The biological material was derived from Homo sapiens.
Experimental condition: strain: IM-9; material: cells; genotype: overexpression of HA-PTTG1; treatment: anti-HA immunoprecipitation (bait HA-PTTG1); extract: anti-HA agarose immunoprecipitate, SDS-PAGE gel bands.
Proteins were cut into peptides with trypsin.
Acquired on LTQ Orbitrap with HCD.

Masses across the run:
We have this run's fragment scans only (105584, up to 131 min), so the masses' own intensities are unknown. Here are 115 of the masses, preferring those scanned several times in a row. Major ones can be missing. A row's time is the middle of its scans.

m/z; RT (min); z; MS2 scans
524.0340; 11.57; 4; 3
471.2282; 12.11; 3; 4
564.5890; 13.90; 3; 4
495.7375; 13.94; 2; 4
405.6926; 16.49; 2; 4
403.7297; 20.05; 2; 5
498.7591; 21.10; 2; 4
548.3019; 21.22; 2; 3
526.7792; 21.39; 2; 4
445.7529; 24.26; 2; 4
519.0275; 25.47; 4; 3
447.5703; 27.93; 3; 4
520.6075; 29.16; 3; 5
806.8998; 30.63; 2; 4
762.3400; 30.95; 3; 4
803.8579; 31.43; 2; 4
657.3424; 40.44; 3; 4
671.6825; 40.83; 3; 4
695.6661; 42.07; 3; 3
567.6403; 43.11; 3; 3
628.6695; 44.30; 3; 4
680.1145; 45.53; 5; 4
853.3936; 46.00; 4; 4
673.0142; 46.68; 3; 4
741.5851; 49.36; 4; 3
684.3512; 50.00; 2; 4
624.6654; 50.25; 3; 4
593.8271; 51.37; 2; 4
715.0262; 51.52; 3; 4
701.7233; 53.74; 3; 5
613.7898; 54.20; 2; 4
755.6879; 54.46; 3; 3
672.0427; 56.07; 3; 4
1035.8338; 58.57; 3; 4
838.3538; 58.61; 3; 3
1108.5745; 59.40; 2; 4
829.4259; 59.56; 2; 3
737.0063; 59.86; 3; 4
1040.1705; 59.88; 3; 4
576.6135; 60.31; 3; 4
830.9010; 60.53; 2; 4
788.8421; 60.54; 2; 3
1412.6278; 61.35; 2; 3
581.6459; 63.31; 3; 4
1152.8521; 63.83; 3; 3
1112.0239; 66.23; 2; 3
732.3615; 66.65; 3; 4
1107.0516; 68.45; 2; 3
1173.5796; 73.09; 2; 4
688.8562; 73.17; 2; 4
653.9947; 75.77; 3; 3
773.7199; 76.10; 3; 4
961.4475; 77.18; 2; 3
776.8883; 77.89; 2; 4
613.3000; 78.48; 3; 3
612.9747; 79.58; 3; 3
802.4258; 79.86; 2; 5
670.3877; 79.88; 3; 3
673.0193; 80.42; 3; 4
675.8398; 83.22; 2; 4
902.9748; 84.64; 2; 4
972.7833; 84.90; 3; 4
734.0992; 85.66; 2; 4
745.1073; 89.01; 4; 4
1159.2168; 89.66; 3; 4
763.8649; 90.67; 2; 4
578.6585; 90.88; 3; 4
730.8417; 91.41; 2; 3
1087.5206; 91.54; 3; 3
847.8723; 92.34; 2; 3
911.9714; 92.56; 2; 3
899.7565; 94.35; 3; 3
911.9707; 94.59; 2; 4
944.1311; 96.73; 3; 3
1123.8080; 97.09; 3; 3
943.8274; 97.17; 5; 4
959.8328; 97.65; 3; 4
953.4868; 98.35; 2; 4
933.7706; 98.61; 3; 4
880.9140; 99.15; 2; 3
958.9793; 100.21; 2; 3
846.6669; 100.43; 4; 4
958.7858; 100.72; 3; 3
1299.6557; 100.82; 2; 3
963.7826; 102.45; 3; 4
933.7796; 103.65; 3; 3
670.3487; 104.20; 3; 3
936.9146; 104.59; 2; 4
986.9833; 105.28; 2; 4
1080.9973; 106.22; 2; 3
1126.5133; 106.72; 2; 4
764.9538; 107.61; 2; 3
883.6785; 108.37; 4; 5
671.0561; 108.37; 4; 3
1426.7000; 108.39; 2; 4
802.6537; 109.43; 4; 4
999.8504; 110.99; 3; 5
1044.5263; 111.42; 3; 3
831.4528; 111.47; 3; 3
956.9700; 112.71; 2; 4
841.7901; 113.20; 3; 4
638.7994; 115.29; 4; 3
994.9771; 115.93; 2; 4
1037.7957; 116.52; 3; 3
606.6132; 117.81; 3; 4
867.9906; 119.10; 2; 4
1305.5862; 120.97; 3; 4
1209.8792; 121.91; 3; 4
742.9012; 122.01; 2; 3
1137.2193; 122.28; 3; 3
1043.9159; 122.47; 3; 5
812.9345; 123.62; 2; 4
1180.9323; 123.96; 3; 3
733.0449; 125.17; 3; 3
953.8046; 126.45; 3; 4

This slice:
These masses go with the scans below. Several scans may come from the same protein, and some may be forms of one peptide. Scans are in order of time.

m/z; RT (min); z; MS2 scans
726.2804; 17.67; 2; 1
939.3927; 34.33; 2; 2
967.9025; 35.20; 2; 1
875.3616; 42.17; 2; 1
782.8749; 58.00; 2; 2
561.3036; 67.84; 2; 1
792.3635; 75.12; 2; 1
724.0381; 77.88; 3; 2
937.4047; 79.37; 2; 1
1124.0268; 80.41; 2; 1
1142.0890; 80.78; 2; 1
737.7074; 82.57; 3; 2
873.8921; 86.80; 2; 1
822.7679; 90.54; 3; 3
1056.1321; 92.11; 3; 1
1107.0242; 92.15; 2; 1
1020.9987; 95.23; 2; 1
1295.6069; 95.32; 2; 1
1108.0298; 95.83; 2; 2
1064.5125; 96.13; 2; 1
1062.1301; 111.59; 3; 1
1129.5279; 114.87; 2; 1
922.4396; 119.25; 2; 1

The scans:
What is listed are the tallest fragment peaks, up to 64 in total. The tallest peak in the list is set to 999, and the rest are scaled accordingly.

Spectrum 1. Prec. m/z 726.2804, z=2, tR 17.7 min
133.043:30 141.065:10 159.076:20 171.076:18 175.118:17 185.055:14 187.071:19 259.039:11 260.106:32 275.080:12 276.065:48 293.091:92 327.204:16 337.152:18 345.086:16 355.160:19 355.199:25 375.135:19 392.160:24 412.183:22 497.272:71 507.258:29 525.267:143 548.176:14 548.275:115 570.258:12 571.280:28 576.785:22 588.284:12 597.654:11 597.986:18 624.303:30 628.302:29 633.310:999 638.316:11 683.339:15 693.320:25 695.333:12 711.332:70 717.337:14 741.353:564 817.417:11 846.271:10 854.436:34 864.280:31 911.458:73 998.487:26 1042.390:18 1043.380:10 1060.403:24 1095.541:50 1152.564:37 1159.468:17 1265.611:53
Proposed sequence: DSC(+57.02)QGDSGGPVVC(+57.02)N, probability 90%
Matched peaks: 293.091 is y2+ | 392.160 is y3+ | 588.284 is y5+ | 548.176 is b5+ | 864.280 is b9+ | 1060.403 is b11+ | 1159.468 is b12+ | 275.080 is y2-H2O+ | 276.065 is y2-NH3+ | 375.135 is y3-NH3+ | 185.055 is b2-H2O+ | 345.086 is b3-H2O+ | 846.271 is b9-H2O+ | 1042.390 is b11-H2O+ | 1043.380 is b11-NH3+ | 133.043 is C(cam) immonium

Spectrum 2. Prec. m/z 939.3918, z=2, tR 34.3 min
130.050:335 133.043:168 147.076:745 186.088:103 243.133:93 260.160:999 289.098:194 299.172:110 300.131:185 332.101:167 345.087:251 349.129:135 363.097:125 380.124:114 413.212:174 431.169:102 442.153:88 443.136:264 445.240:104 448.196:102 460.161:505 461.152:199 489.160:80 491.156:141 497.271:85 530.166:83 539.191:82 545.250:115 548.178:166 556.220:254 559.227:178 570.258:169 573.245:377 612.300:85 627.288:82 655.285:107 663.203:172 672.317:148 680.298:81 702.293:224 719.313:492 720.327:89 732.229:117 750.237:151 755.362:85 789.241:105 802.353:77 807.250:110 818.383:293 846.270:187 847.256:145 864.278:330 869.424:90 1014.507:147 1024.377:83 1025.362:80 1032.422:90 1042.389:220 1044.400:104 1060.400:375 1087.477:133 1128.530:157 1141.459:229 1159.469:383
Compared with scan 1, this peptide measures about 426.22 Da heavier. The peaks in common include that scan's b5+, b9+, b11+ and b12+. Moved by the same mass: scan 1's y2+ to 719.313 (y6+ here), y3+ to 818.383 (y7+ here), y5+ to 1014.507 (y9+ here).
Proposed sequence: DSC(+57.02)QGDSGGPVVC(+57.02)NGQLQ, probability 99%
Matched peaks: 147.076 is y1+ | 260.160 is y2+ | 445.240 is y4+ | 719.313 is y6+ | 818.383 is y7+ | 1014.507 is y9+ | 363.097 is b3+ | 491.156 is b4+ | 548.178 is b5+ | 663.203 is b6+ | 750.237 is b7+ | 807.250 is b8+ | 864.278 is b9+ | 1060.400 is b11+ | 1159.469 is b12+ | 130.050 is y1-NH3+ | 243.133 is y2-NH3+ | 702.293 is y6-NH3+ | 345.087 is b3-H2O+ | 530.166 is b5-H2O+ | 732.229 is b7-H2O+ | 789.241 is b8-H2O+ | 846.270 is b9-H2O+ | 847.256 is b9-NH3+ | 1042.389 is b11-H2O+ | 1141.459 is b12-H2O+ | 186.088 is QG internal | 289.098 is C(+57.02)Q internal | 299.172 is GQL internal | 300.131 is NGQ internal | 332.101 is C(+57.02)NG internal | 413.212 is NGQL internal | 431.169 is VC(+57.02)NG internal | 460.161 is C(+57.02)NGQ internal | 627.288 is PVVC(+57.02)NG internal | 133.043 is C(cam) immonium

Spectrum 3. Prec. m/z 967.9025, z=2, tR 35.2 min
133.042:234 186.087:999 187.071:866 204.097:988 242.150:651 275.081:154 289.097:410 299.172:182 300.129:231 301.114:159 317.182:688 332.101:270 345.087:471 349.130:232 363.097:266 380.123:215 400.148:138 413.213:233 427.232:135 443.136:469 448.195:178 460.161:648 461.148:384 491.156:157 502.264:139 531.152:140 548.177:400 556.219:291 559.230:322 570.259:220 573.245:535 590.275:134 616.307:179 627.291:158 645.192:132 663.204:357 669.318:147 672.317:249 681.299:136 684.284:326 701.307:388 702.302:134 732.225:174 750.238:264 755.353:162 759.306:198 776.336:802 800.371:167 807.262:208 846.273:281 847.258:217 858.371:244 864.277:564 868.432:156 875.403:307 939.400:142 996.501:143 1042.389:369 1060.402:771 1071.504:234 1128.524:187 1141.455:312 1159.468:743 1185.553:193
Relative to scan 2, the neutral mass is about 57.02 Da heavier. Recurring here: that scan's b4+, b5+, b6+, b7+, b8+, b9+, b11+ and b12+. Moved by the same mass: that scan's y1+ to 204.097 (y2+ here), y2+ to 317.182 (y3+ here), y4+ to 502.264 (y5+ here), y6+ to 776.336 (y7+ here), y7+ to 875.403 (y8+ here).
Proposed sequence: DSC(+57.02)QGDSGGPVVC(+57.02)NGQLQG, probability 99%
Matched peaks: 204.097 is y2+ | 317.182 is y3+ | 502.264 is y5+ | 616.307 is y6+ | 776.336 is y7+ | 875.403 is y8+ | 363.097 is b3+ | 491.156 is b4+ | 548.177 is b5+ | 663.204 is b6+ | 750.238 is b7+ | 807.262 is b8+ | 864.277 is b9+ | 1060.402 is b11+ | 1159.468 is b12+ | 186.087 is y2-H2O+ | 187.071 is y2-NH3+ | 299.172 is y3-H2O+ | 427.232 is y4-H2O+ | 759.306 is y7-NH3+ | 858.371 is y8-NH3+ | 345.087 is b3-H2O+ | 531.152 is b5-NH3+ | 645.192 is b6-H2O+ | 732.225 is b7-H2O+ | 846.273 is b9-H2O+ | 847.258 is b9-NH3+ | 1042.389 is b11-H2O+ | 1141.455 is b12-H2O+ | 242.150 is QL internal | 275.081 is C(+57.02)N internal | 289.097 is C(+57.02)Q internal | 300.129 is NGQ internal | 301.114 is QGD internal | 332.101 is C(+57.02)NG internal | 413.213 is NGQL internal | 460.161 is C(+57.02)NGQ internal | 461.148 is C(+57.02)QGD internal | 627.291 is PVVC(+57.02)NG internal | 133.042 is C(cam) immonium

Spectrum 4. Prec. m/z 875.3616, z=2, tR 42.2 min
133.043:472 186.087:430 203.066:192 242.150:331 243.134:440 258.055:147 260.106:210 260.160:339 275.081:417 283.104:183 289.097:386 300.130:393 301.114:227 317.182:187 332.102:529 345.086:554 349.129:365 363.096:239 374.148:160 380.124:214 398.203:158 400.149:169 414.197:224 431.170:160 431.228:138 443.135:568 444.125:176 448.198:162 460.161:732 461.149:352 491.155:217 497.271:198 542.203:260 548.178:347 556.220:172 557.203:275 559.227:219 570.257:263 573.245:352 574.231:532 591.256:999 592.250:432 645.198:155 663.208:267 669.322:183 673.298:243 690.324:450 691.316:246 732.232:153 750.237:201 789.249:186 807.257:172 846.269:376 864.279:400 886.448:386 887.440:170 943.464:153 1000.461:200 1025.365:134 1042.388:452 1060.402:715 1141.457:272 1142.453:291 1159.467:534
Compared with scan 2, this peptide measures about 128.06 Da lighter. Shared peaks include scan 2's b4+, b5+, b6+, b7+, b8+, b9+, b11+ and b12+. Moved by the same mass: scan 2's y4+ to 317.182 (y3+ here), y6+ to 591.256 (y5+ here), y7+ to 690.324 (y6+ here), y9+ to 886.448 (y8+ here).
Proposed sequence: DSC(+57.02)QGDSGGPVVC(+57.02)NGQL, probability 99%
Matched peaks: 260.160 is y2+ | 317.182 is y3+ | 431.228 is y4+ | 591.256 is y5+ | 690.324 is y6+ | 886.448 is y8+ | 943.464 is y9+ | 203.066 is b2+ | 363.096 is b3+ | 491.155 is b4+ | 548.178 is b5+ | 663.208 is b6+ | 750.237 is b7+ | 807.257 is b8+ | 864.279 is b9+ | 1060.402 is b11+ | 1159.467 is b12+ | 242.150 is y2-H2O+ | 243.134 is y2-NH3+ | 414.197 is y4-NH3+ | 574.231 is y5-NH3+ | 673.298 is y6-NH3+ | 345.086 is b3-H2O+ | 645.198 is b6-H2O+ | 732.232 is b7-H2O+ | 789.249 is b8-H2O+ | 846.269 is b9-H2O+ | 1042.388 is b11-H2O+ | 1141.457 is b12-H2O+ | 1142.453 is b12-NH3+ | 186.087 is QG internal | 260.106 is VC(+57.02) internal | 275.081 is C(+57.02)N internal | 289.097 is C(+57.02)Q internal | 300.130 is NGQ internal | 301.114 is QGD internal | 332.102 is C(+57.02)NG internal | 374.148 is VC(+57.02)N internal | 431.170 is VC(+57.02)NG internal | 460.161 is C(+57.02)NGQ internal | 133.043 is C(cam) immonium

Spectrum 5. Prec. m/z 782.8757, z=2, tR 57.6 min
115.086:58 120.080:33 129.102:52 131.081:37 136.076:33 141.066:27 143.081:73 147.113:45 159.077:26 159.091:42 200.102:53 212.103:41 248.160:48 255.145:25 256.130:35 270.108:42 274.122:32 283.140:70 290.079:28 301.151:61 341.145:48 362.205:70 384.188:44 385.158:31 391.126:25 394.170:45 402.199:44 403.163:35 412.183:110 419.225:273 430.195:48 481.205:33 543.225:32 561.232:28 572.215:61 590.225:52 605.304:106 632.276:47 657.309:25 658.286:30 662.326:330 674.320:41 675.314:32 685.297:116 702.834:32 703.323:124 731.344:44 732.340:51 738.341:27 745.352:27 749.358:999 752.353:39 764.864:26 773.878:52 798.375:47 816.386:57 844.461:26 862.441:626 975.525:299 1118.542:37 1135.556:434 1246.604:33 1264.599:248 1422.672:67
Proposed sequence: AAGTEC(+57.02)LISGWGNTK, probability 99%
Matched peaks: 147.113 is y1+ | 248.160 is y2+ | 362.205 is y3+ | 419.225 is y4+ | 605.304 is y5+ | 662.326 is y6+ | 749.358 is y7+ | 862.441 is y8+ | 975.525 is y9+ | 1135.556 is y10+ | 1264.599 is y11+ | 1422.672 is y13+ | 143.081 is b2+ | 200.102 is b3+ | 301.151 is b4+ | 430.195 is b5+ | 590.225 is b6+ | 816.386 is b8+ | 129.102 is y1-H2O+ | 402.199 is y4-NH3+ | 731.344 is y7-H2O+ | 674.320 is y12-H2O++ | 702.834 is y13-H2O++ | 703.323 is y13-NH3++ | 283.140 is b4-H2O+ | 412.183 is b5-H2O+ | 572.215 is b6-H2O+ | 685.297 is b7-H2O+ | 798.375 is b8-H2O+ | 115.086 is a2+ | 131.081 is GT-CO internal | 141.066 is GT-H2O internal | 159.077 is GT internal | 274.122 is C(+57.02)L internal | 290.079 is EC(+57.02) internal | 391.126 is TEC(+57.02) internal | 403.163 is EC(+57.02)L internal | 159.091 is W immonium

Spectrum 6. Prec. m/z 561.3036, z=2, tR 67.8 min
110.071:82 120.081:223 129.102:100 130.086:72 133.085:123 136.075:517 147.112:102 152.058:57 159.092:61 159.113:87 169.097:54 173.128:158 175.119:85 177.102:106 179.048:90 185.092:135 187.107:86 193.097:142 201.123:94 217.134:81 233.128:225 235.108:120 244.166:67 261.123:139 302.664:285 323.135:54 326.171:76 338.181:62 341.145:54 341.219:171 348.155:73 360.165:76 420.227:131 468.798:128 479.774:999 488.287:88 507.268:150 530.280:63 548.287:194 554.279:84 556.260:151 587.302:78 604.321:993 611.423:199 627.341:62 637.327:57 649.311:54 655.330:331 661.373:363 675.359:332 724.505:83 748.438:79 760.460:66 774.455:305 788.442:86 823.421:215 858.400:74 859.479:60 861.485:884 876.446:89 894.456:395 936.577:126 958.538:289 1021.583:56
Proposed sequence: YPSLLQC(+57.02)LK, probability 99%
Matched peaks: 147.112 is y1+ | 420.227 is y3+ | 548.287 is y4+ | 661.373 is y5+ | 774.455 is y6+ | 861.485 is y7+ | 958.538 is y8+ | 479.774 is y8++ | 261.123 is b2+ | 348.155 is b3+ | 129.102 is y1-H2O+ | 130.086 is y1-NH3+ | 233.128 is a2+ | 136.075 is Y immonium

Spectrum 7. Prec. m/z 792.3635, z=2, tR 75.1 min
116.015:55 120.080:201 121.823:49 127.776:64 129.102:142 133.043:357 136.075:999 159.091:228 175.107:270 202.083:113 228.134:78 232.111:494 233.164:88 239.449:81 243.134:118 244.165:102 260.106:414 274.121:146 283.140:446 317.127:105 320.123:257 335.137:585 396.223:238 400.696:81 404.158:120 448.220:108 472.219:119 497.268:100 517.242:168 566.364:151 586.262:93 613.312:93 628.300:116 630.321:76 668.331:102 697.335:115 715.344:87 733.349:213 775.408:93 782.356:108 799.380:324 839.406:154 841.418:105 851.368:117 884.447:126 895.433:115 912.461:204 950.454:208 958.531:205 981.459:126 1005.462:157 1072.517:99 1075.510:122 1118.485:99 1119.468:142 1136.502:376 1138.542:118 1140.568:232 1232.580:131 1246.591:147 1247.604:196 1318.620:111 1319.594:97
Proposed sequence: SSYPGQITGNMIC(+57.02)VG, probability 90%
Matched peaks: 175.107 is y2+ | 335.137 is y3+ | 448.220 is y4+ | 851.368 is y8+ | 1246.591 is y12+ | 733.349 is b7+ | 1005.462 is b10+ | 1136.502 is b11+ | 317.127 is y3-H2O+ | 320.123 is b3-H2O+ | 715.344 is b7-H2O+ | 1118.485 is b11-H2O+ | 1119.468 is b11-NH3+ | 283.140 is PGQ internal | 396.223 is PGQI internal | 404.158 is TGNM internal | 497.268 is PGQIT internal | 133.043 is C(cam) immonium | 136.075 is Y immonium | 1247.604 is y12+ isotope

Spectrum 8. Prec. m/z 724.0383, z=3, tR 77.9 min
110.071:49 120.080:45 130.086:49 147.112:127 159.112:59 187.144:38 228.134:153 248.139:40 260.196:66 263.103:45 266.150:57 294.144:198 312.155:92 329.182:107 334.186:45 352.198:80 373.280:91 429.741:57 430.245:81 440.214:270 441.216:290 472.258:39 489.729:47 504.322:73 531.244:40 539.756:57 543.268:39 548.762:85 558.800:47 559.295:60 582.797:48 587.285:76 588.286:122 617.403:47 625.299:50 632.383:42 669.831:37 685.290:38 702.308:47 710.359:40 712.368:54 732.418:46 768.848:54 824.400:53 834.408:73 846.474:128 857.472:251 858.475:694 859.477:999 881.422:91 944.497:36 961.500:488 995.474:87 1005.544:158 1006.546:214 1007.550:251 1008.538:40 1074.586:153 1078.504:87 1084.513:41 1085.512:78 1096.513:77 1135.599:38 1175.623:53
Proposed sequence: ITHPNFNGNTLDNDIMLIK, probability 99%
Matched peaks: 147.112 is y1+ | 260.196 is y2+ | 373.280 is y3+ | 187.144 is y3++ | 504.322 is y4+ | 617.403 is y5+ | 846.474 is y7+ | 961.500 is y8+ | 1074.586 is y9+ | 1175.623 is y10+ | 352.198 is b3+ | 710.359 is b6+ | 824.400 is b7+ | 881.422 is b8+ | 441.216 is b8++ | 995.474 is b9+ | 1096.513 is b10+ | 548.762 is b10++ | 130.086 is y1-NH3+ | 334.186 is b3-H2O+ | 489.729 is b9-NH3++ | 1078.504 is b10-H2O+ | 539.756 is b10-H2O++ | 329.182 is NTL internal | 110.071 is H immonium | 120.080 is F immonium

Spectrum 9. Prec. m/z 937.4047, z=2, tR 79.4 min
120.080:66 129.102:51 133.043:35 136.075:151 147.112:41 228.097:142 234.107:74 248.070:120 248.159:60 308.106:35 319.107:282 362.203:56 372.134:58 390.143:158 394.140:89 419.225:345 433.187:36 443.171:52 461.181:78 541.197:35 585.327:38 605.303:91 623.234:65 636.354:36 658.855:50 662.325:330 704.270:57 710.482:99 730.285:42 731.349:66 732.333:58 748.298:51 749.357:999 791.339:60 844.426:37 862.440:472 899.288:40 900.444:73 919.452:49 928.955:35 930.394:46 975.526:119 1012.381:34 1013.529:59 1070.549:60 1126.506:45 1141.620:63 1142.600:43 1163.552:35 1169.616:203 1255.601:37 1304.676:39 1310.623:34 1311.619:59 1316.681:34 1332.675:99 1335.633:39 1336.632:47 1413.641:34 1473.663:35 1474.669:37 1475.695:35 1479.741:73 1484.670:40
Relative to scan 5, this peptide measures about 309.06 Da heavier. Shared peaks include that scan's y2+, y3+, y4+, y5+, y6+, y7+, y8+ and y9+. Shifted by that mass: that scan's b6+ to 899.288 (b9+ here).
Proposed sequence: SC(+57.02)AAAGTEC(+47.98)LISGWGNTK, probability 90%
Matched peaks: 147.112 is y1+ | 248.159 is y2+ | 362.203 is y3+ | 419.225 is y4+ | 605.303 is y5+ | 662.325 is y6+ | 749.357 is y7+ | 862.440 is y8+ | 975.526 is y9+ | 1413.641 is y13+ | 1484.670 is y14+ | 248.070 is b2+ | 319.107 is b3+ | 390.143 is b4+ | 461.181 is b5+ | 748.298 is b8+ | 899.288 is b9+ | 129.102 is y1-H2O+ | 731.349 is y7-H2O+ | 732.333 is y7-NH3+ | 844.426 is y8-H2O+ | 372.134 is b4-H2O+ | 443.171 is b5-H2O+ | 730.285 is b8-H2O+ | 433.187 is a5+ | 133.043 is C(cam) immonium

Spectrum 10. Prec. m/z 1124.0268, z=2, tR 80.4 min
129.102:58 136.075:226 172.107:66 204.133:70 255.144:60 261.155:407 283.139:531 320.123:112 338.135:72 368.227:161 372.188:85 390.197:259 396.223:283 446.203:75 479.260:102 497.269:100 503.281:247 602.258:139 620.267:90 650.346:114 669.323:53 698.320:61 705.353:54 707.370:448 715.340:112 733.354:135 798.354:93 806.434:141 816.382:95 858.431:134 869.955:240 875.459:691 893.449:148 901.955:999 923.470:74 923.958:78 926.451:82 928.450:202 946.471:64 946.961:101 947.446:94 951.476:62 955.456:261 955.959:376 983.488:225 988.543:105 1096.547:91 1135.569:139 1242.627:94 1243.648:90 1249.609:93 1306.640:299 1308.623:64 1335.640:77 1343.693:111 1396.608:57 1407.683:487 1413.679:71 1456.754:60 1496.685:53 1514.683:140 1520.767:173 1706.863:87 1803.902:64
Proposed sequence: SSYPGQITGNM(+31.99)IC(+57.02)VGFLEGGK, probability 90%
Matched peaks: 204.133 is y2+ | 261.155 is y3+ | 390.197 is y4+ | 503.281 is y5+ | 650.346 is y6+ | 707.370 is y7+ | 806.434 is y8+ | 1514.683 is y14+ | 955.456 is y18++ | 338.135 is b3+ | 620.267 is b6+ | 733.354 is b7+ | 129.102 is y1-H2O+ | 372.188 is y4-H2O+ | 1396.608 is y13-NH3+ | 698.320 is y13-H2O++ | 1496.685 is y14-H2O+ | 320.123 is b3-H2O+ | 602.258 is b6-H2O+ | 715.340 is b7-H2O+ | 816.382 is b8-H2O+ | 705.353 is a7+ | 283.139 is PGQ internal | 396.223 is PGQI internal | 446.203 is YPGQ internal | 497.269 is PGQIT internal | 136.075 is Y immonium | 955.959 is y18++ isotope

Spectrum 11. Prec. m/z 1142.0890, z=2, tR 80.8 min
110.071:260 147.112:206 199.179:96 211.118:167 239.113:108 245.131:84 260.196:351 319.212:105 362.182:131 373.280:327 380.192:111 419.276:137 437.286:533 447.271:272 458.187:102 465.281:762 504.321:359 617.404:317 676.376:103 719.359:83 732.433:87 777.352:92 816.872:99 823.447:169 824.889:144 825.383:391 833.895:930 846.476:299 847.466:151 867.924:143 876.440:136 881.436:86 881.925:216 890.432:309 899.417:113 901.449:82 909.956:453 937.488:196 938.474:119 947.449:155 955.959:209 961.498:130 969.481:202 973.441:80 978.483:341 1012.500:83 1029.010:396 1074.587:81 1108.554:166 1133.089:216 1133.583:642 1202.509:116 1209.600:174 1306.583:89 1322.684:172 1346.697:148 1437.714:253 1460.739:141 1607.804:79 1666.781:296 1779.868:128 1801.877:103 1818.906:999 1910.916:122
Relative to scan 8, the neutral mass is about 113.07 Da heavier. The peaks in common include scan 8's y1+, y2+, y3+, y4+, y5+, y7+, y8+ and y9+. Moved by the same mass: that scan's b6+ to 823.447 (b7+ here), b7+ to 937.488 (b8+ here), b9+ to 1108.554 (b10+ here), b10+ to 1209.600 (b11+ here).
Proposed sequence: IITHPNFNGNTLDNDIMLIK, probability 99%
Matched peaks: 147.112 is y1+ | 260.196 is y2+ | 373.280 is y3+ | 504.321 is y4+ | 617.404 is y5+ | 732.433 is y6+ | 846.476 is y7+ | 961.498 is y8+ | 1074.587 is y9+ | 1346.697 is y12+ | 1460.739 is y13+ | 1607.804 is y14+ | 1818.906 is y16+ | 909.956 is y16++ | 978.483 is y17++ | 1029.010 is y18++ | 465.281 is b4+ | 676.376 is b6+ | 823.447 is b7+ | 937.488 is b8+ | 1108.554 is b10+ | 1209.600 is b11+ | 1322.684 is b12+ | 1437.714 is b13+ | 719.359 is b13++ | 1666.781 is b15+ | 833.895 is b15++ | 1779.868 is b16+ | 890.432 is b16++ | 1910.916 is b17+ | 955.959 is b17++ | 1012.500 is b18++ | 1801.877 is y16-NH3+ | 901.449 is y16-NH3++ | 969.481 is y17-H2O++ | 447.271 is b4-H2O+ | 824.889 is b15-H2O++ | 825.383 is b15-NH3++ | 881.436 is b16-H2O++ | 881.925 is b16-NH3++ | 947.449 is b17-NH3++ | 199.179 is a2+ | 437.286 is a4+ | 1133.089 is precursor-H2O++ | 1133.583 is precursor-NH3++ | 211.118 is TH-CO internal | 239.113 is TH internal | 245.131 is IM internal | 458.187 is LDND internal | 110.071 is H immonium

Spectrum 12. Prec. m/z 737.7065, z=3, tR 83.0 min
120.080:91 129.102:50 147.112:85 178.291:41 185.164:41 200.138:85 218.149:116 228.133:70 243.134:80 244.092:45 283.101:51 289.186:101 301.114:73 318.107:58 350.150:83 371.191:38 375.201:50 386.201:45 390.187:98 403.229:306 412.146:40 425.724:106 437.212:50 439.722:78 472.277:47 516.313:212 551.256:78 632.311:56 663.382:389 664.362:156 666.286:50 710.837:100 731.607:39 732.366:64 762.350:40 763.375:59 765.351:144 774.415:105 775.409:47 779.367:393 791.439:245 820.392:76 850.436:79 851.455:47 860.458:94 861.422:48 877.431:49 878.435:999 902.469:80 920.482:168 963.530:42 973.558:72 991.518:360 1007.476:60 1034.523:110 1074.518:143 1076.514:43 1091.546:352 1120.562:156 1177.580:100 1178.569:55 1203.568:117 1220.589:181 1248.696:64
Proposed sequence: LGEHNIDVLEGNEQFINAAK, probability 99%
Matched peaks: 147.112 is y1+ | 218.149 is y2+ | 289.186 is y3+ | 403.229 is y4+ | 516.313 is y5+ | 663.382 is y6+ | 791.439 is y7+ | 920.482 is y8+ | 1034.523 is y9+ | 1091.546 is y10+ | 1220.589 is y11+ | 437.212 is b4+ | 551.256 is b5+ | 779.367 is b7+ | 390.187 is b7++ | 878.435 is b8+ | 439.722 is b8++ | 991.518 is b9+ | 1120.562 is b10+ | 1177.580 is b11+ | 710.837 is b13++ | 129.102 is y1-H2O+ | 200.138 is y2-H2O+ | 386.201 is y4-NH3+ | 774.415 is y7-NH3+ | 902.469 is y8-H2O+ | 1074.518 is y10-NH3+ | 1203.568 is y11-NH3+ | 850.436 is a8+ | 963.530 is a9+ | 228.133 is NI internal | 243.134 is LE internal | 244.092 is NE internal | 283.101 is EGN-H2O internal | 301.114 is EGN internal | 375.201 is FIN internal | 120.080 is F immonium

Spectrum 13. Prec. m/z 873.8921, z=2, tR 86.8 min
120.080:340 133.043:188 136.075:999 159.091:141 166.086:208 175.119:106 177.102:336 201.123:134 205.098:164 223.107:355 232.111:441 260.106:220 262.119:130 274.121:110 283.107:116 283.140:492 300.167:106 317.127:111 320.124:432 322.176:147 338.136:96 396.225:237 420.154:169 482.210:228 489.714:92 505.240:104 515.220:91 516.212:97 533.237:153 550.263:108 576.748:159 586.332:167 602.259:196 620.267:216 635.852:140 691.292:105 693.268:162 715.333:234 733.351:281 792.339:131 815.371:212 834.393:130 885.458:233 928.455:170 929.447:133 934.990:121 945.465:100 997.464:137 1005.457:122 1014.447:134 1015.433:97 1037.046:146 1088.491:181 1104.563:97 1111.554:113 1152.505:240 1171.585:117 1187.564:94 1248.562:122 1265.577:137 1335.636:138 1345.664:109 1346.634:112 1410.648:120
Relative to scan 7, this peptide measures about 163.06 Da heavier. The peaks in common include scan 7's b7+ and b10+. Moved by the same mass: that scan's y8+ to 1014.447 (y9+ here).
Proposed sequence: SSYPGQITGNM(+15.99)IC(+57.02)VGF, probability 99%
Matched peaks: 166.086 is y1+ | 223.107 is y2+ | 322.176 is y3+ | 482.210 is y4+ | 1014.447 is y9+ | 338.136 is b3+ | 620.267 is b6+ | 733.351 is b7+ | 834.393 is b8+ | 1005.457 is b10+ | 1152.505 is b11+ | 1265.577 is b12+ | 205.098 is y2-H2O+ | 1345.664 is y13-CH4SO+ | 320.124 is b3-H2O+ | 602.259 is b6-H2O+ | 715.333 is b7-H2O+ | 1248.562 is b12-NH3+ | 283.140 is PGQ internal | 317.127 is C(+57.02)VG internal | 396.225 is PGQI internal | 420.154 is TGNM(+15.99) internal | 120.080 is F immonium | 133.043 is C(cam) immonium | 136.075 is Y immonium

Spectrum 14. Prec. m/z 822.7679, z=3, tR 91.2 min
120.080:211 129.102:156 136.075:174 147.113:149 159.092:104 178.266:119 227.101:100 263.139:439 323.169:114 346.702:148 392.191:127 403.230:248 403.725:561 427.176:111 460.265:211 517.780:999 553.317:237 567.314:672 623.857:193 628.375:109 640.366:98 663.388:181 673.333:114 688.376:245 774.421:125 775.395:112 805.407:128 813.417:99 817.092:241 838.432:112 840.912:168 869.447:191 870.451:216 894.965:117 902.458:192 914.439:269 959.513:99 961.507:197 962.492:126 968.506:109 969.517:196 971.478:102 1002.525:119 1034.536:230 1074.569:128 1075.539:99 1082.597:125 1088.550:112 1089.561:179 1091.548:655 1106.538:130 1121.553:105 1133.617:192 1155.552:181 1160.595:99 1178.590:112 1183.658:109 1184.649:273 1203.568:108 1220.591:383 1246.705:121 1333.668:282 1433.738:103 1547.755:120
Relative to scan 12, this peptide measures about 255.18 Da heavier. Shared peaks include scan 12's y1+, y4+, y6+, y10+ and y11+. Shifted by that mass, divided by the ion's charge: that scan's b7+ to 1034.536 (b9+ here), b7++ to 517.780 (b9++ here), b8+ to 1133.617 (b10+ here), b8++ to 567.314 (b10++ here), b9+ to 1246.705 (b11+ here).
Proposed sequence: VRLGEHNIDVLEGNEQFINAAK, probability 90%
Matched peaks: 147.113 is y1+ | 403.230 is y4+ | 663.388 is y6+ | 1091.548 is y10+ | 1220.591 is y11+ | 1333.668 is y12+ | 1547.755 is y14+ | 346.702 is b6++ | 403.725 is b7++ | 460.265 is b8++ | 1034.536 is b9+ | 517.780 is b9++ | 1133.617 is b10+ | 567.314 is b10++ | 1246.705 is b11+ | 623.857 is b11++ | 688.376 is b12++ | 838.432 is b15++ | 902.458 is b16++ | 1089.561 is b19++ | 1160.595 is b21++ | 129.102 is y1-H2O+ | 774.421 is y7-NH3+ | 1203.568 is y11-NH3+ | 120.080 is b2-NH3++ | 817.092 is precursor-NH3+++

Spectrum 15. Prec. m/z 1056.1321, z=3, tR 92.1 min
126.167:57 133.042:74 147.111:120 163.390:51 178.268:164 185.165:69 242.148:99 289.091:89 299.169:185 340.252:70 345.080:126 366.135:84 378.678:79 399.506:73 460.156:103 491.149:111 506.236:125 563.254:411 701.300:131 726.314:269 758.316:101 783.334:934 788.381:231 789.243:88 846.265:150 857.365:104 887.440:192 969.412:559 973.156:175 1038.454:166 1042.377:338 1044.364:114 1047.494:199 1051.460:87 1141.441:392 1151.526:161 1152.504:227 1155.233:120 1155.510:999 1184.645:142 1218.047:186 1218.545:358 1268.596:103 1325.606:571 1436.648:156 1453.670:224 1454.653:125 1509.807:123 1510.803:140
Proposed sequence: DSC(+57.02)QGD(-18.01)SGGPVVC(+57.02)NGQLQGIVSWGYGC(+57.02)AQK, probability 60%; DSC(+57.02)QGDS(-18.01)GGPVVC(+57.02)NGQLQGIVSWGYGC(+57.02)AQK, probability 20%; another sequence or form, probability 20%
Too few site-determining ions to place the modification firmly.
Matched peaks under the best match: 147.111 is y1+ | 506.236 is y4+ | 563.254 is y5+ | 726.314 is y6+ | 783.334 is y7+ | 969.412 is y8+ | 1155.510 is y10+ | 1268.596 is y11+ | 1325.606 is y12+ | 1453.670 is y13+ | 491.149 is b4+ | 789.243 is b8+ | 846.265 is b9+ | 1042.377 is b11+ | 1141.441 is b12+ | 1436.648 is y13-NH3+ | 345.080 is b3-H2O+ | 242.148 is QL internal | 289.091 is C(+57.02)Q internal | 299.169 is GQL internal | 460.156 is C(+57.02)NGQ internal | 133.042 is C(cam) immonium

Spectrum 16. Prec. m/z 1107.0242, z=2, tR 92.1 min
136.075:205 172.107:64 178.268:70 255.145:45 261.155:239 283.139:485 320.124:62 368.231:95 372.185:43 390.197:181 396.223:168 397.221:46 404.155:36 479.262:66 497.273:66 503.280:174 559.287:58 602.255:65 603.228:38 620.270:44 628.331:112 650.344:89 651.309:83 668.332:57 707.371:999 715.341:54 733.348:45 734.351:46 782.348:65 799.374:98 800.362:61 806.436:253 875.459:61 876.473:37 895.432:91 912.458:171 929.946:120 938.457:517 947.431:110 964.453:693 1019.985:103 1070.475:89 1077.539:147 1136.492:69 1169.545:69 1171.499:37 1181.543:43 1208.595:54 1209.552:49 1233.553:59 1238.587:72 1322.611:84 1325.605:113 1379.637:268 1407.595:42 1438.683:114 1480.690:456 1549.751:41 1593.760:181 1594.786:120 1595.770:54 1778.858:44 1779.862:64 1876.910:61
Proposed sequence: no peptide assigned

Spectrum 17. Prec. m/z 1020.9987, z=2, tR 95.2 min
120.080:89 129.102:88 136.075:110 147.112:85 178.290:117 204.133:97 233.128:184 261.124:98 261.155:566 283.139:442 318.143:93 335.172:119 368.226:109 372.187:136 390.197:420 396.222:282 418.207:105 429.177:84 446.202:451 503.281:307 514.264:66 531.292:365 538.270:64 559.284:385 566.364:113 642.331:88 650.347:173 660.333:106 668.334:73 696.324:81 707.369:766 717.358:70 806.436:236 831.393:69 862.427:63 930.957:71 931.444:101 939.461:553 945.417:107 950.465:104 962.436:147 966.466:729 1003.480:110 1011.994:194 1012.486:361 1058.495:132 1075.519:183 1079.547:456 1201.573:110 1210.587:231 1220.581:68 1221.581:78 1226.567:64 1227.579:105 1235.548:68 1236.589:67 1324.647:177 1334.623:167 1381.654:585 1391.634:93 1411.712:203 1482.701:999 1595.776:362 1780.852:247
Compared with scan 10, the neutral mass is about 206.06 Da lighter. The peaks in common include scan 10's y2+, y3+, y4+, y5+, y6+, y7+ and y8+.
Proposed sequence: YPGQITGNMIC(+57.02)VGFLEGGK, probability 99%
Matched peaks: 147.112 is y1+ | 204.133 is y2+ | 261.155 is y3+ | 390.197 is y4+ | 503.281 is y5+ | 650.347 is y6+ | 707.369 is y7+ | 806.436 is y8+ | 966.466 is y9+ | 1079.547 is y10+ | 1210.587 is y11+ | 1381.654 is y13+ | 1482.701 is y14+ | 1595.776 is y15+ | 862.427 is y16++ | 939.461 is y18++ | 261.124 is b2+ | 318.143 is b3+ | 446.202 is b4+ | 559.284 is b5+ | 660.333 is b6+ | 717.358 is b7+ | 831.393 is b8+ | 962.436 is b9+ | 1075.519 is b10+ | 1235.548 is b11+ | 1334.623 is b12+ | 1391.634 is b13+ | 129.102 is y1-H2O+ | 372.187 is y4-H2O+ | 930.957 is y18-NH3++ | 429.177 is b4-NH3+ | 945.417 is b9-NH3+ | 1058.495 is b10-NH3+ | 233.128 is a2+ | 418.207 is a4+ | 531.292 is a5+ | 1011.994 is precursor-H2O++ | 1012.486 is precursor-NH3++ | 283.139 is PGQ internal | 396.222 is PGQI internal | 120.080 is F immonium | 136.075 is Y immonium

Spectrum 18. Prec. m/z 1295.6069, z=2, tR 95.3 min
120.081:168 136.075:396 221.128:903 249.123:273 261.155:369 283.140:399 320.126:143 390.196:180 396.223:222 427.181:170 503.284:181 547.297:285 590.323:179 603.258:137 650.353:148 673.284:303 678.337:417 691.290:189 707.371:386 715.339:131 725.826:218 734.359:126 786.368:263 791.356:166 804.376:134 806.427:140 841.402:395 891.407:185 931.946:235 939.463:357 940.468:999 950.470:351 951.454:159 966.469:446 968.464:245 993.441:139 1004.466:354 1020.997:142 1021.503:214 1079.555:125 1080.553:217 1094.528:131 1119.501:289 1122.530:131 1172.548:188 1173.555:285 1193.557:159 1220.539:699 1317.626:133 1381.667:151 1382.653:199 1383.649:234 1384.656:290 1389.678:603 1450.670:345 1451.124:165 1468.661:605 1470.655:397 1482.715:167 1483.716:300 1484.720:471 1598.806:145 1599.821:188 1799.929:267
Compared with scan 17, this peptide measures about 549.22 Da heavier. The peaks in common include scan 17's y6+, y7+, y8+, y9+, y10+, y13+, y14+ and y18++.
Proposed sequence: SC(+57.02)KSSYPGQITGNMIC(+57.02)VGFLEGGK, probability 99%
Matched peaks: 261.155 is y3+ | 390.196 is y4+ | 503.284 is y5+ | 650.353 is y6+ | 707.371 is y7+ | 806.427 is y8+ | 966.469 is y9+ | 1079.555 is y10+ | 1381.667 is y13+ | 1482.715 is y14+ | 939.463 is y18++ | 1020.997 is y19++ | 1193.557 is y11-NH3+ | 804.376 is b15-NH3++ | 283.140 is PGQ internal | 396.223 is PGQI internal | 120.081 is F immonium | 136.075 is Y immonium | 1021.503 is y19++ isotope | 1483.716 is y14+ isotope | 1484.720 is y14+ 2nd isotope

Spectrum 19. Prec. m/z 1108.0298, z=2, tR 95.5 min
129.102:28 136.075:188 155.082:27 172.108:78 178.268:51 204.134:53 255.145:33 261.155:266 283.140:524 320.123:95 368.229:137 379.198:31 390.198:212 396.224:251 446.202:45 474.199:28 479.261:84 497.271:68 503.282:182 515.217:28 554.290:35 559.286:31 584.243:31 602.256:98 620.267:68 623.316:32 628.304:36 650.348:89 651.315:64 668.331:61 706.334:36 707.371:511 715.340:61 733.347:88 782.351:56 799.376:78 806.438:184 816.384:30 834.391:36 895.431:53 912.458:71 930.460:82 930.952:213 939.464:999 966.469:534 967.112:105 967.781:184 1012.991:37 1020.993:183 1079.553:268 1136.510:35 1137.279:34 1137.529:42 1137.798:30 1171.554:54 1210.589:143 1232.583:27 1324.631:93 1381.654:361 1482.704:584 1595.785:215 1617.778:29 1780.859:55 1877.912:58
Relative to scan 10, the neutral mass is about 31.99 Da lighter. The peaks in common include that scan's b7+, y2+, y3+, y4+, y5+, y6+, y7+ and y8+. Shifted by that mass, divided by the ion's charge: scan 10's y14+ to 1482.704, y18++ to 939.464.
Proposed sequence: SSYPGQITGNMIC(+57.02)VGFLEGGK, probability 99%
Matched peaks: 204.134 is y2+ | 261.155 is y3+ | 390.198 is y4+ | 503.282 is y5+ | 650.348 is y6+ | 707.371 is y7+ | 806.438 is y8+ | 966.469 is y9+ | 1079.553 is y10+ | 1210.589 is y11+ | 1324.631 is y12+ | 1381.654 is y13+ | 1482.704 is y14+ | 1595.785 is y15+ | 1780.859 is y17+ | 1877.912 is y18+ | 939.464 is y18++ | 1020.993 is y19++ | 620.267 is b6+ | 733.347 is b7+ | 834.391 is b8+ | 1136.510 is b11+ | 129.102 is y1-H2O+ | 930.460 is y18-H2O++ | 930.952 is y18-NH3++ | 320.123 is b3-H2O+ | 474.199 is b5-H2O+ | 602.256 is b6-H2O+ | 715.340 is b7-H2O+ | 816.384 is b8-H2O+ | 155.082 is PG internal | 283.140 is PGQ internal | 396.224 is PGQI internal | 446.202 is YPGQ internal | 497.271 is PGQIT internal | 554.290 is PGQITG internal | 136.075 is Y immonium

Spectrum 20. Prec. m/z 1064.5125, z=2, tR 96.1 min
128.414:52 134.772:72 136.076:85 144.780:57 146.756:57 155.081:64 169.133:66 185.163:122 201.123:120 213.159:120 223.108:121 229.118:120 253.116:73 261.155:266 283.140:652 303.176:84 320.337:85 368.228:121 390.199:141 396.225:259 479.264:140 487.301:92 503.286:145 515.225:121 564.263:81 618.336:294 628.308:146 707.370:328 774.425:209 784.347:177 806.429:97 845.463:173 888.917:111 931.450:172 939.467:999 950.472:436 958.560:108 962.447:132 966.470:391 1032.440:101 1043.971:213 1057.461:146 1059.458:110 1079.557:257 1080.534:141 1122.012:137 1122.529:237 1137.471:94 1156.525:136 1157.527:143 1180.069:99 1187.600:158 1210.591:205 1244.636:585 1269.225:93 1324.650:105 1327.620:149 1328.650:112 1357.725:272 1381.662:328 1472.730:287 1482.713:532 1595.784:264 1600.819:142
Compared with scan 17, this peptide measures about 87.03 Da heavier. Recurring here: scan 17's y8+, y9+, y10+, y11+, y13+, y14+, y15+ and y18++.
Proposed sequence: SYPGQITGNMIC(+57.02)VGFLEGGK, probability 99%
Matched peaks: 261.155 is y3+ | 390.199 is y4+ | 503.286 is y5+ | 707.370 is y7+ | 806.429 is y8+ | 966.470 is y9+ | 1079.557 is y10+ | 1210.591 is y11+ | 1324.650 is y12+ | 1381.662 is y13+ | 1482.713 is y14+ | 1595.784 is y15+ | 939.467 is y18++ | 515.225 is b5-H2O+ | 628.308 is b6-H2O+ | 1032.440 is b10-NH3+ | 223.108 is a2+ | 283.140 is PGQ internal | 396.225 is PGQI internal | 136.076 is Y immonium

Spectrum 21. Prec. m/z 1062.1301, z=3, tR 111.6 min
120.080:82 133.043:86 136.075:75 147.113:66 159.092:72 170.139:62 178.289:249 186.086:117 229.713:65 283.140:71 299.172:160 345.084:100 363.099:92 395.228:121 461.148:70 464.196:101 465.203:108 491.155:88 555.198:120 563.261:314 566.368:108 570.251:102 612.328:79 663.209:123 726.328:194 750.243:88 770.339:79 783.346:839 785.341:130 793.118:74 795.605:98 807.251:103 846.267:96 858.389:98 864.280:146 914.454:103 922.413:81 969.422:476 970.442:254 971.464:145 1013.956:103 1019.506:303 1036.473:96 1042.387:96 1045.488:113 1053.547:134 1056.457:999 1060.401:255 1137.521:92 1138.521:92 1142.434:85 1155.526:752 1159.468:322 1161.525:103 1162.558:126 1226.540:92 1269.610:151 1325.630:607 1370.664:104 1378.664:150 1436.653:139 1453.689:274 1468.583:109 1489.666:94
Compared with scan 3, this peptide measures about 1249.58 Da heavier. Shared peaks include scan 3's b3+, b4+, b6+, b7+, b8+, b9+, b11+ and b12+. Shifted by that mass: that scan's y2+ to 1453.689 (y13+ here).
Proposed sequence: DSC(+57.02)QGDSGGPVVC(+57.02)NGQLQGIVSWGYGC(+57.02)AQK, probability 99%
Matched peaks: 147.113 is y1+ | 563.261 is y5+ | 726.328 is y6+ | 783.346 is y7+ | 969.422 is y8+ | 1056.457 is y9+ | 1155.526 is y10+ | 1325.630 is y12+ | 1453.689 is y13+ | 363.099 is b3+ | 491.155 is b4+ | 663.209 is b6+ | 750.243 is b7+ | 807.251 is b8+ | 864.280 is b9+ | 1060.401 is b11+ | 1159.468 is b12+ | 1137.521 is y10-H2O+ | 1436.653 is y13-NH3+ | 345.084 is b3-H2O+ | 846.267 is b9-H2O+ | 1042.387 is b11-H2O+ | 1142.434 is b12-NH3+ | 186.086 is QG internal | 299.172 is GQL internal | 461.148 is C(+57.02)QGD internal | 464.196 is WGYG internal | 133.043 is C(cam) immonium | 136.075 is Y immonium | 159.092 is W immonium | 1138.521 is y10-H2O+ isotope

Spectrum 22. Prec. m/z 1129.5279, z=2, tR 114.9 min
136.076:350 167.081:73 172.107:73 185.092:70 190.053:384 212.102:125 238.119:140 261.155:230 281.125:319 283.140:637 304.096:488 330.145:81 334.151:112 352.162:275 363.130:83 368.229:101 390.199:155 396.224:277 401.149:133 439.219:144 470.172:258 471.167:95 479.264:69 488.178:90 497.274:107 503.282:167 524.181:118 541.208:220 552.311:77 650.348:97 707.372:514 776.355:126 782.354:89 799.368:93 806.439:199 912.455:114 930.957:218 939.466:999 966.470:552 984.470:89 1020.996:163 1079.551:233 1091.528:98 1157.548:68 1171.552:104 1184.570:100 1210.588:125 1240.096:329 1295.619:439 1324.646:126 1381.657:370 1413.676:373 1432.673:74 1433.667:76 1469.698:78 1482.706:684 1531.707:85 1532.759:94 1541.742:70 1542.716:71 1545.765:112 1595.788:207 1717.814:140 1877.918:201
Relative to scan 19, the neutral mass is about 43.00 Da heavier. Recurring here: that scan's y11+, y12+, y13+, y14+, y15+, y18+, y18++ and y19++. Shifted by that mass: that scan's b7+ to 776.355.
Proposed sequence: (+43.01)-SSYPGQITGNMIC(+57.02)VGFLEGGK, probability 65%; another sequence or form, probability 35%
Matched peaks: 261.155 is y3+ | 390.199 is y4+ | 503.282 is y5+ | 650.348 is y6+ | 707.372 is y7+ | 806.439 is y8+ | 966.470 is y9+ | 1079.551 is y10+ | 1210.588 is y11+ | 1324.646 is y12+ | 1381.657 is y13+ | 1482.706 is y14+ | 1595.788 is y15+ | 1877.918 is y18+ | 939.466 is y18++ | 1020.996 is y19++ | 776.355 is b7+ | 930.957 is y18-NH3++ | 363.130 is b3-H2O+ | 283.140 is PGQ internal | 396.224 is PGQI internal | 497.274 is PGQIT internal | 136.076 is Y immonium

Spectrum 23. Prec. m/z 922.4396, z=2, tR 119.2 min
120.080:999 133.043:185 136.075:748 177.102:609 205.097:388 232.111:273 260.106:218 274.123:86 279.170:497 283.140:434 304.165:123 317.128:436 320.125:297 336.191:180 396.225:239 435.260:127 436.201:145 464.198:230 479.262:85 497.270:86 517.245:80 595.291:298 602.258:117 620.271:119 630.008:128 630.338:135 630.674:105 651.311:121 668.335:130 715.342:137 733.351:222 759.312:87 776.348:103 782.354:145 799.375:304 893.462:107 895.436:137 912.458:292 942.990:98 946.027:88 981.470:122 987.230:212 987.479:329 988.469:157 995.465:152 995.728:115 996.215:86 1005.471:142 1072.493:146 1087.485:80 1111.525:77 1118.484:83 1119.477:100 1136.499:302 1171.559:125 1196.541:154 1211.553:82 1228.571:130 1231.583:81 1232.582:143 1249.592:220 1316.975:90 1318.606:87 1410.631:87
Relative to scan 7, the neutral mass is about 260.15 Da heavier. Recurring here: that scan's b7+, b10+ and b11+. Moved by the same mass: scan 7's y2+ to 435.260 (y4+ here), y3+ to 595.291 (y5+ here), y8+ to 1111.525 (y10+ here).
Proposed sequence: SSYPGQITGNMIC(+57.02)VGFL, probability 99%
Matched peaks: 279.170 is y2+ | 336.191 is y3+ | 435.260 is y4+ | 595.291 is y5+ | 1111.525 is y10+ | 620.271 is b6+ | 733.351 is b7+ | 1005.471 is b10+ | 1136.499 is b11+ | 1249.592 is b12+ | 320.125 is b3-H2O+ | 602.258 is b6-H2O+ | 715.342 is b7-H2O+ | 1118.484 is b11-H2O+ | 1119.477 is b11-NH3+ | 1231.583 is b12-H2O+ | 283.140 is PGQ internal | 304.165 is VGF internal | 317.128 is C(+57.02)VG internal | 396.225 is PGQI internal | 464.198 is C(+57.02)VGF internal | 497.270 is PGQIT internal | 120.080 is F immonium | 133.043 is C(cam) immonium | 136.075 is Y immonium

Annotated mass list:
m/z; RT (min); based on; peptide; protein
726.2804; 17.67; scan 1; DSC(+57.02)QGDSGGPVVC(+57.02)N; Trypsin (P00761) of Sus scrofa (or a close relative), a contaminant
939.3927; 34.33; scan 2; DSC(+57.02)QGDSGGPVVC(+57.02)NGQLQ; Trypsin (P00761) of Sus scrofa (or a close relative), a contaminant
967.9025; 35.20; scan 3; DSC(+57.02)QGDSGGPVVC(+57.02)NGQLQG; Trypsin (P00761) of Sus scrofa (or a close relative), a contaminant
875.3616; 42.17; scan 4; DSC(+57.02)QGDSGGPVVC(+57.02)NGQL; Trypsin (P00761) of Sus scrofa (or a close relative), a contaminant
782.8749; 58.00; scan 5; AAGTEC(+57.02)LISGWGNTK; Trypsin (P00761) of Sus scrofa, a contaminant
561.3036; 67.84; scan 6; YPSLLQC(+57.02)LK; Trypsin (P00761) of Sus scrofa, a contaminant
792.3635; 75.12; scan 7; SSYPGQITGNMIC(+57.02)VG; Trypsin (P00761) of Sus scrofa, a contaminant
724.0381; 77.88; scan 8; ITHPNFNGNTLDNDIMLIK; Trypsin (P00761) of Sus scrofa, a contaminant
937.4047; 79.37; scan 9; SC(+57.02)AAAGTEC(+47.98)LISGWGNTK; Trypsin (P00761) of Sus scrofa, a contaminant
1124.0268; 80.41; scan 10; SSYPGQITGNM(+31.99)IC(+57.02)VGFLEGGK; Trypsin (P00761) of Sus scrofa, a contaminant
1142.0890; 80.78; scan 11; IITHPNFNGNTLDNDIMLIK; Trypsin (P00761) of Sus scrofa, a contaminant
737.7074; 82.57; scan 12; LGEHNIDVLEGNEQFINAAK; Trypsin (P00761) of Sus scrofa, a contaminant
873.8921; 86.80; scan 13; SSYPGQITGNM(+15.99)IC(+57.02)VGF; Trypsin (P00761) of Sus scrofa, a contaminant
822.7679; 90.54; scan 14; VRLGEHNIDVLEGNEQFINAAK; Trypsin (P00761) of Sus scrofa, a contaminant
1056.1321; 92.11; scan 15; DSC(+57.02)QGD(-18.01)SGGPVVC(+57.02)NGQLQGIVSWGYGC(+57.02)AQK (uncertain); Trypsin (P00761) of Sus scrofa, a contaminant, if the peptide is right
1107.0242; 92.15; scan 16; no label; -
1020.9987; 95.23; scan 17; YPGQITGNMIC(+57.02)VGFLEGGK; Trypsin (P00761) of Sus scrofa, a contaminant
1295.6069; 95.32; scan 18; SC(+57.02)KSSYPGQITGNMIC(+57.02)VGFLEGGK; Trypsin (P00761) of Sus scrofa, a contaminant
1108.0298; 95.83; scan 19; SSYPGQITGNMIC(+57.02)VGFLEGGK; Trypsin (P00761) of Sus scrofa, a contaminant
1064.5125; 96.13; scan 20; SYPGQITGNMIC(+57.02)VGFLEGGK; Trypsin (P00761) of Sus scrofa, a contaminant
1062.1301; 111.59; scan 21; DSC(+57.02)QGDSGGPVVC(+57.02)NGQLQGIVSWGYGC(+57.02)AQK; Trypsin (P00761) of Sus scrofa, a contaminant
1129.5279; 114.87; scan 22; (+43.01)-SSYPGQITGNMIC(+57.02)VGFLEGGK (uncertain); Trypsin (P00761) of Sus scrofa, a contaminant, if the peptide is right
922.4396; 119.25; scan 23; SSYPGQITGNMIC(+57.02)VGFL; Trypsin (P00761) of Sus scrofa, a contaminant

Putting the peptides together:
- Scans 1, 2, 3, 4, 5, 6, 7, 8, 9, 10, 11, 12, 13, 14, 17, 18, 19, 20, 21 and 23: 19 peptides of Trypsin (P00761, Sus scrofa), a common contaminant. These scans cover residues 56-97, 116-133, 139-147 and 155-208 of its 231 residues. 4 of the peptides could also come from a close relative. Scans 15 and 22 may belong here too.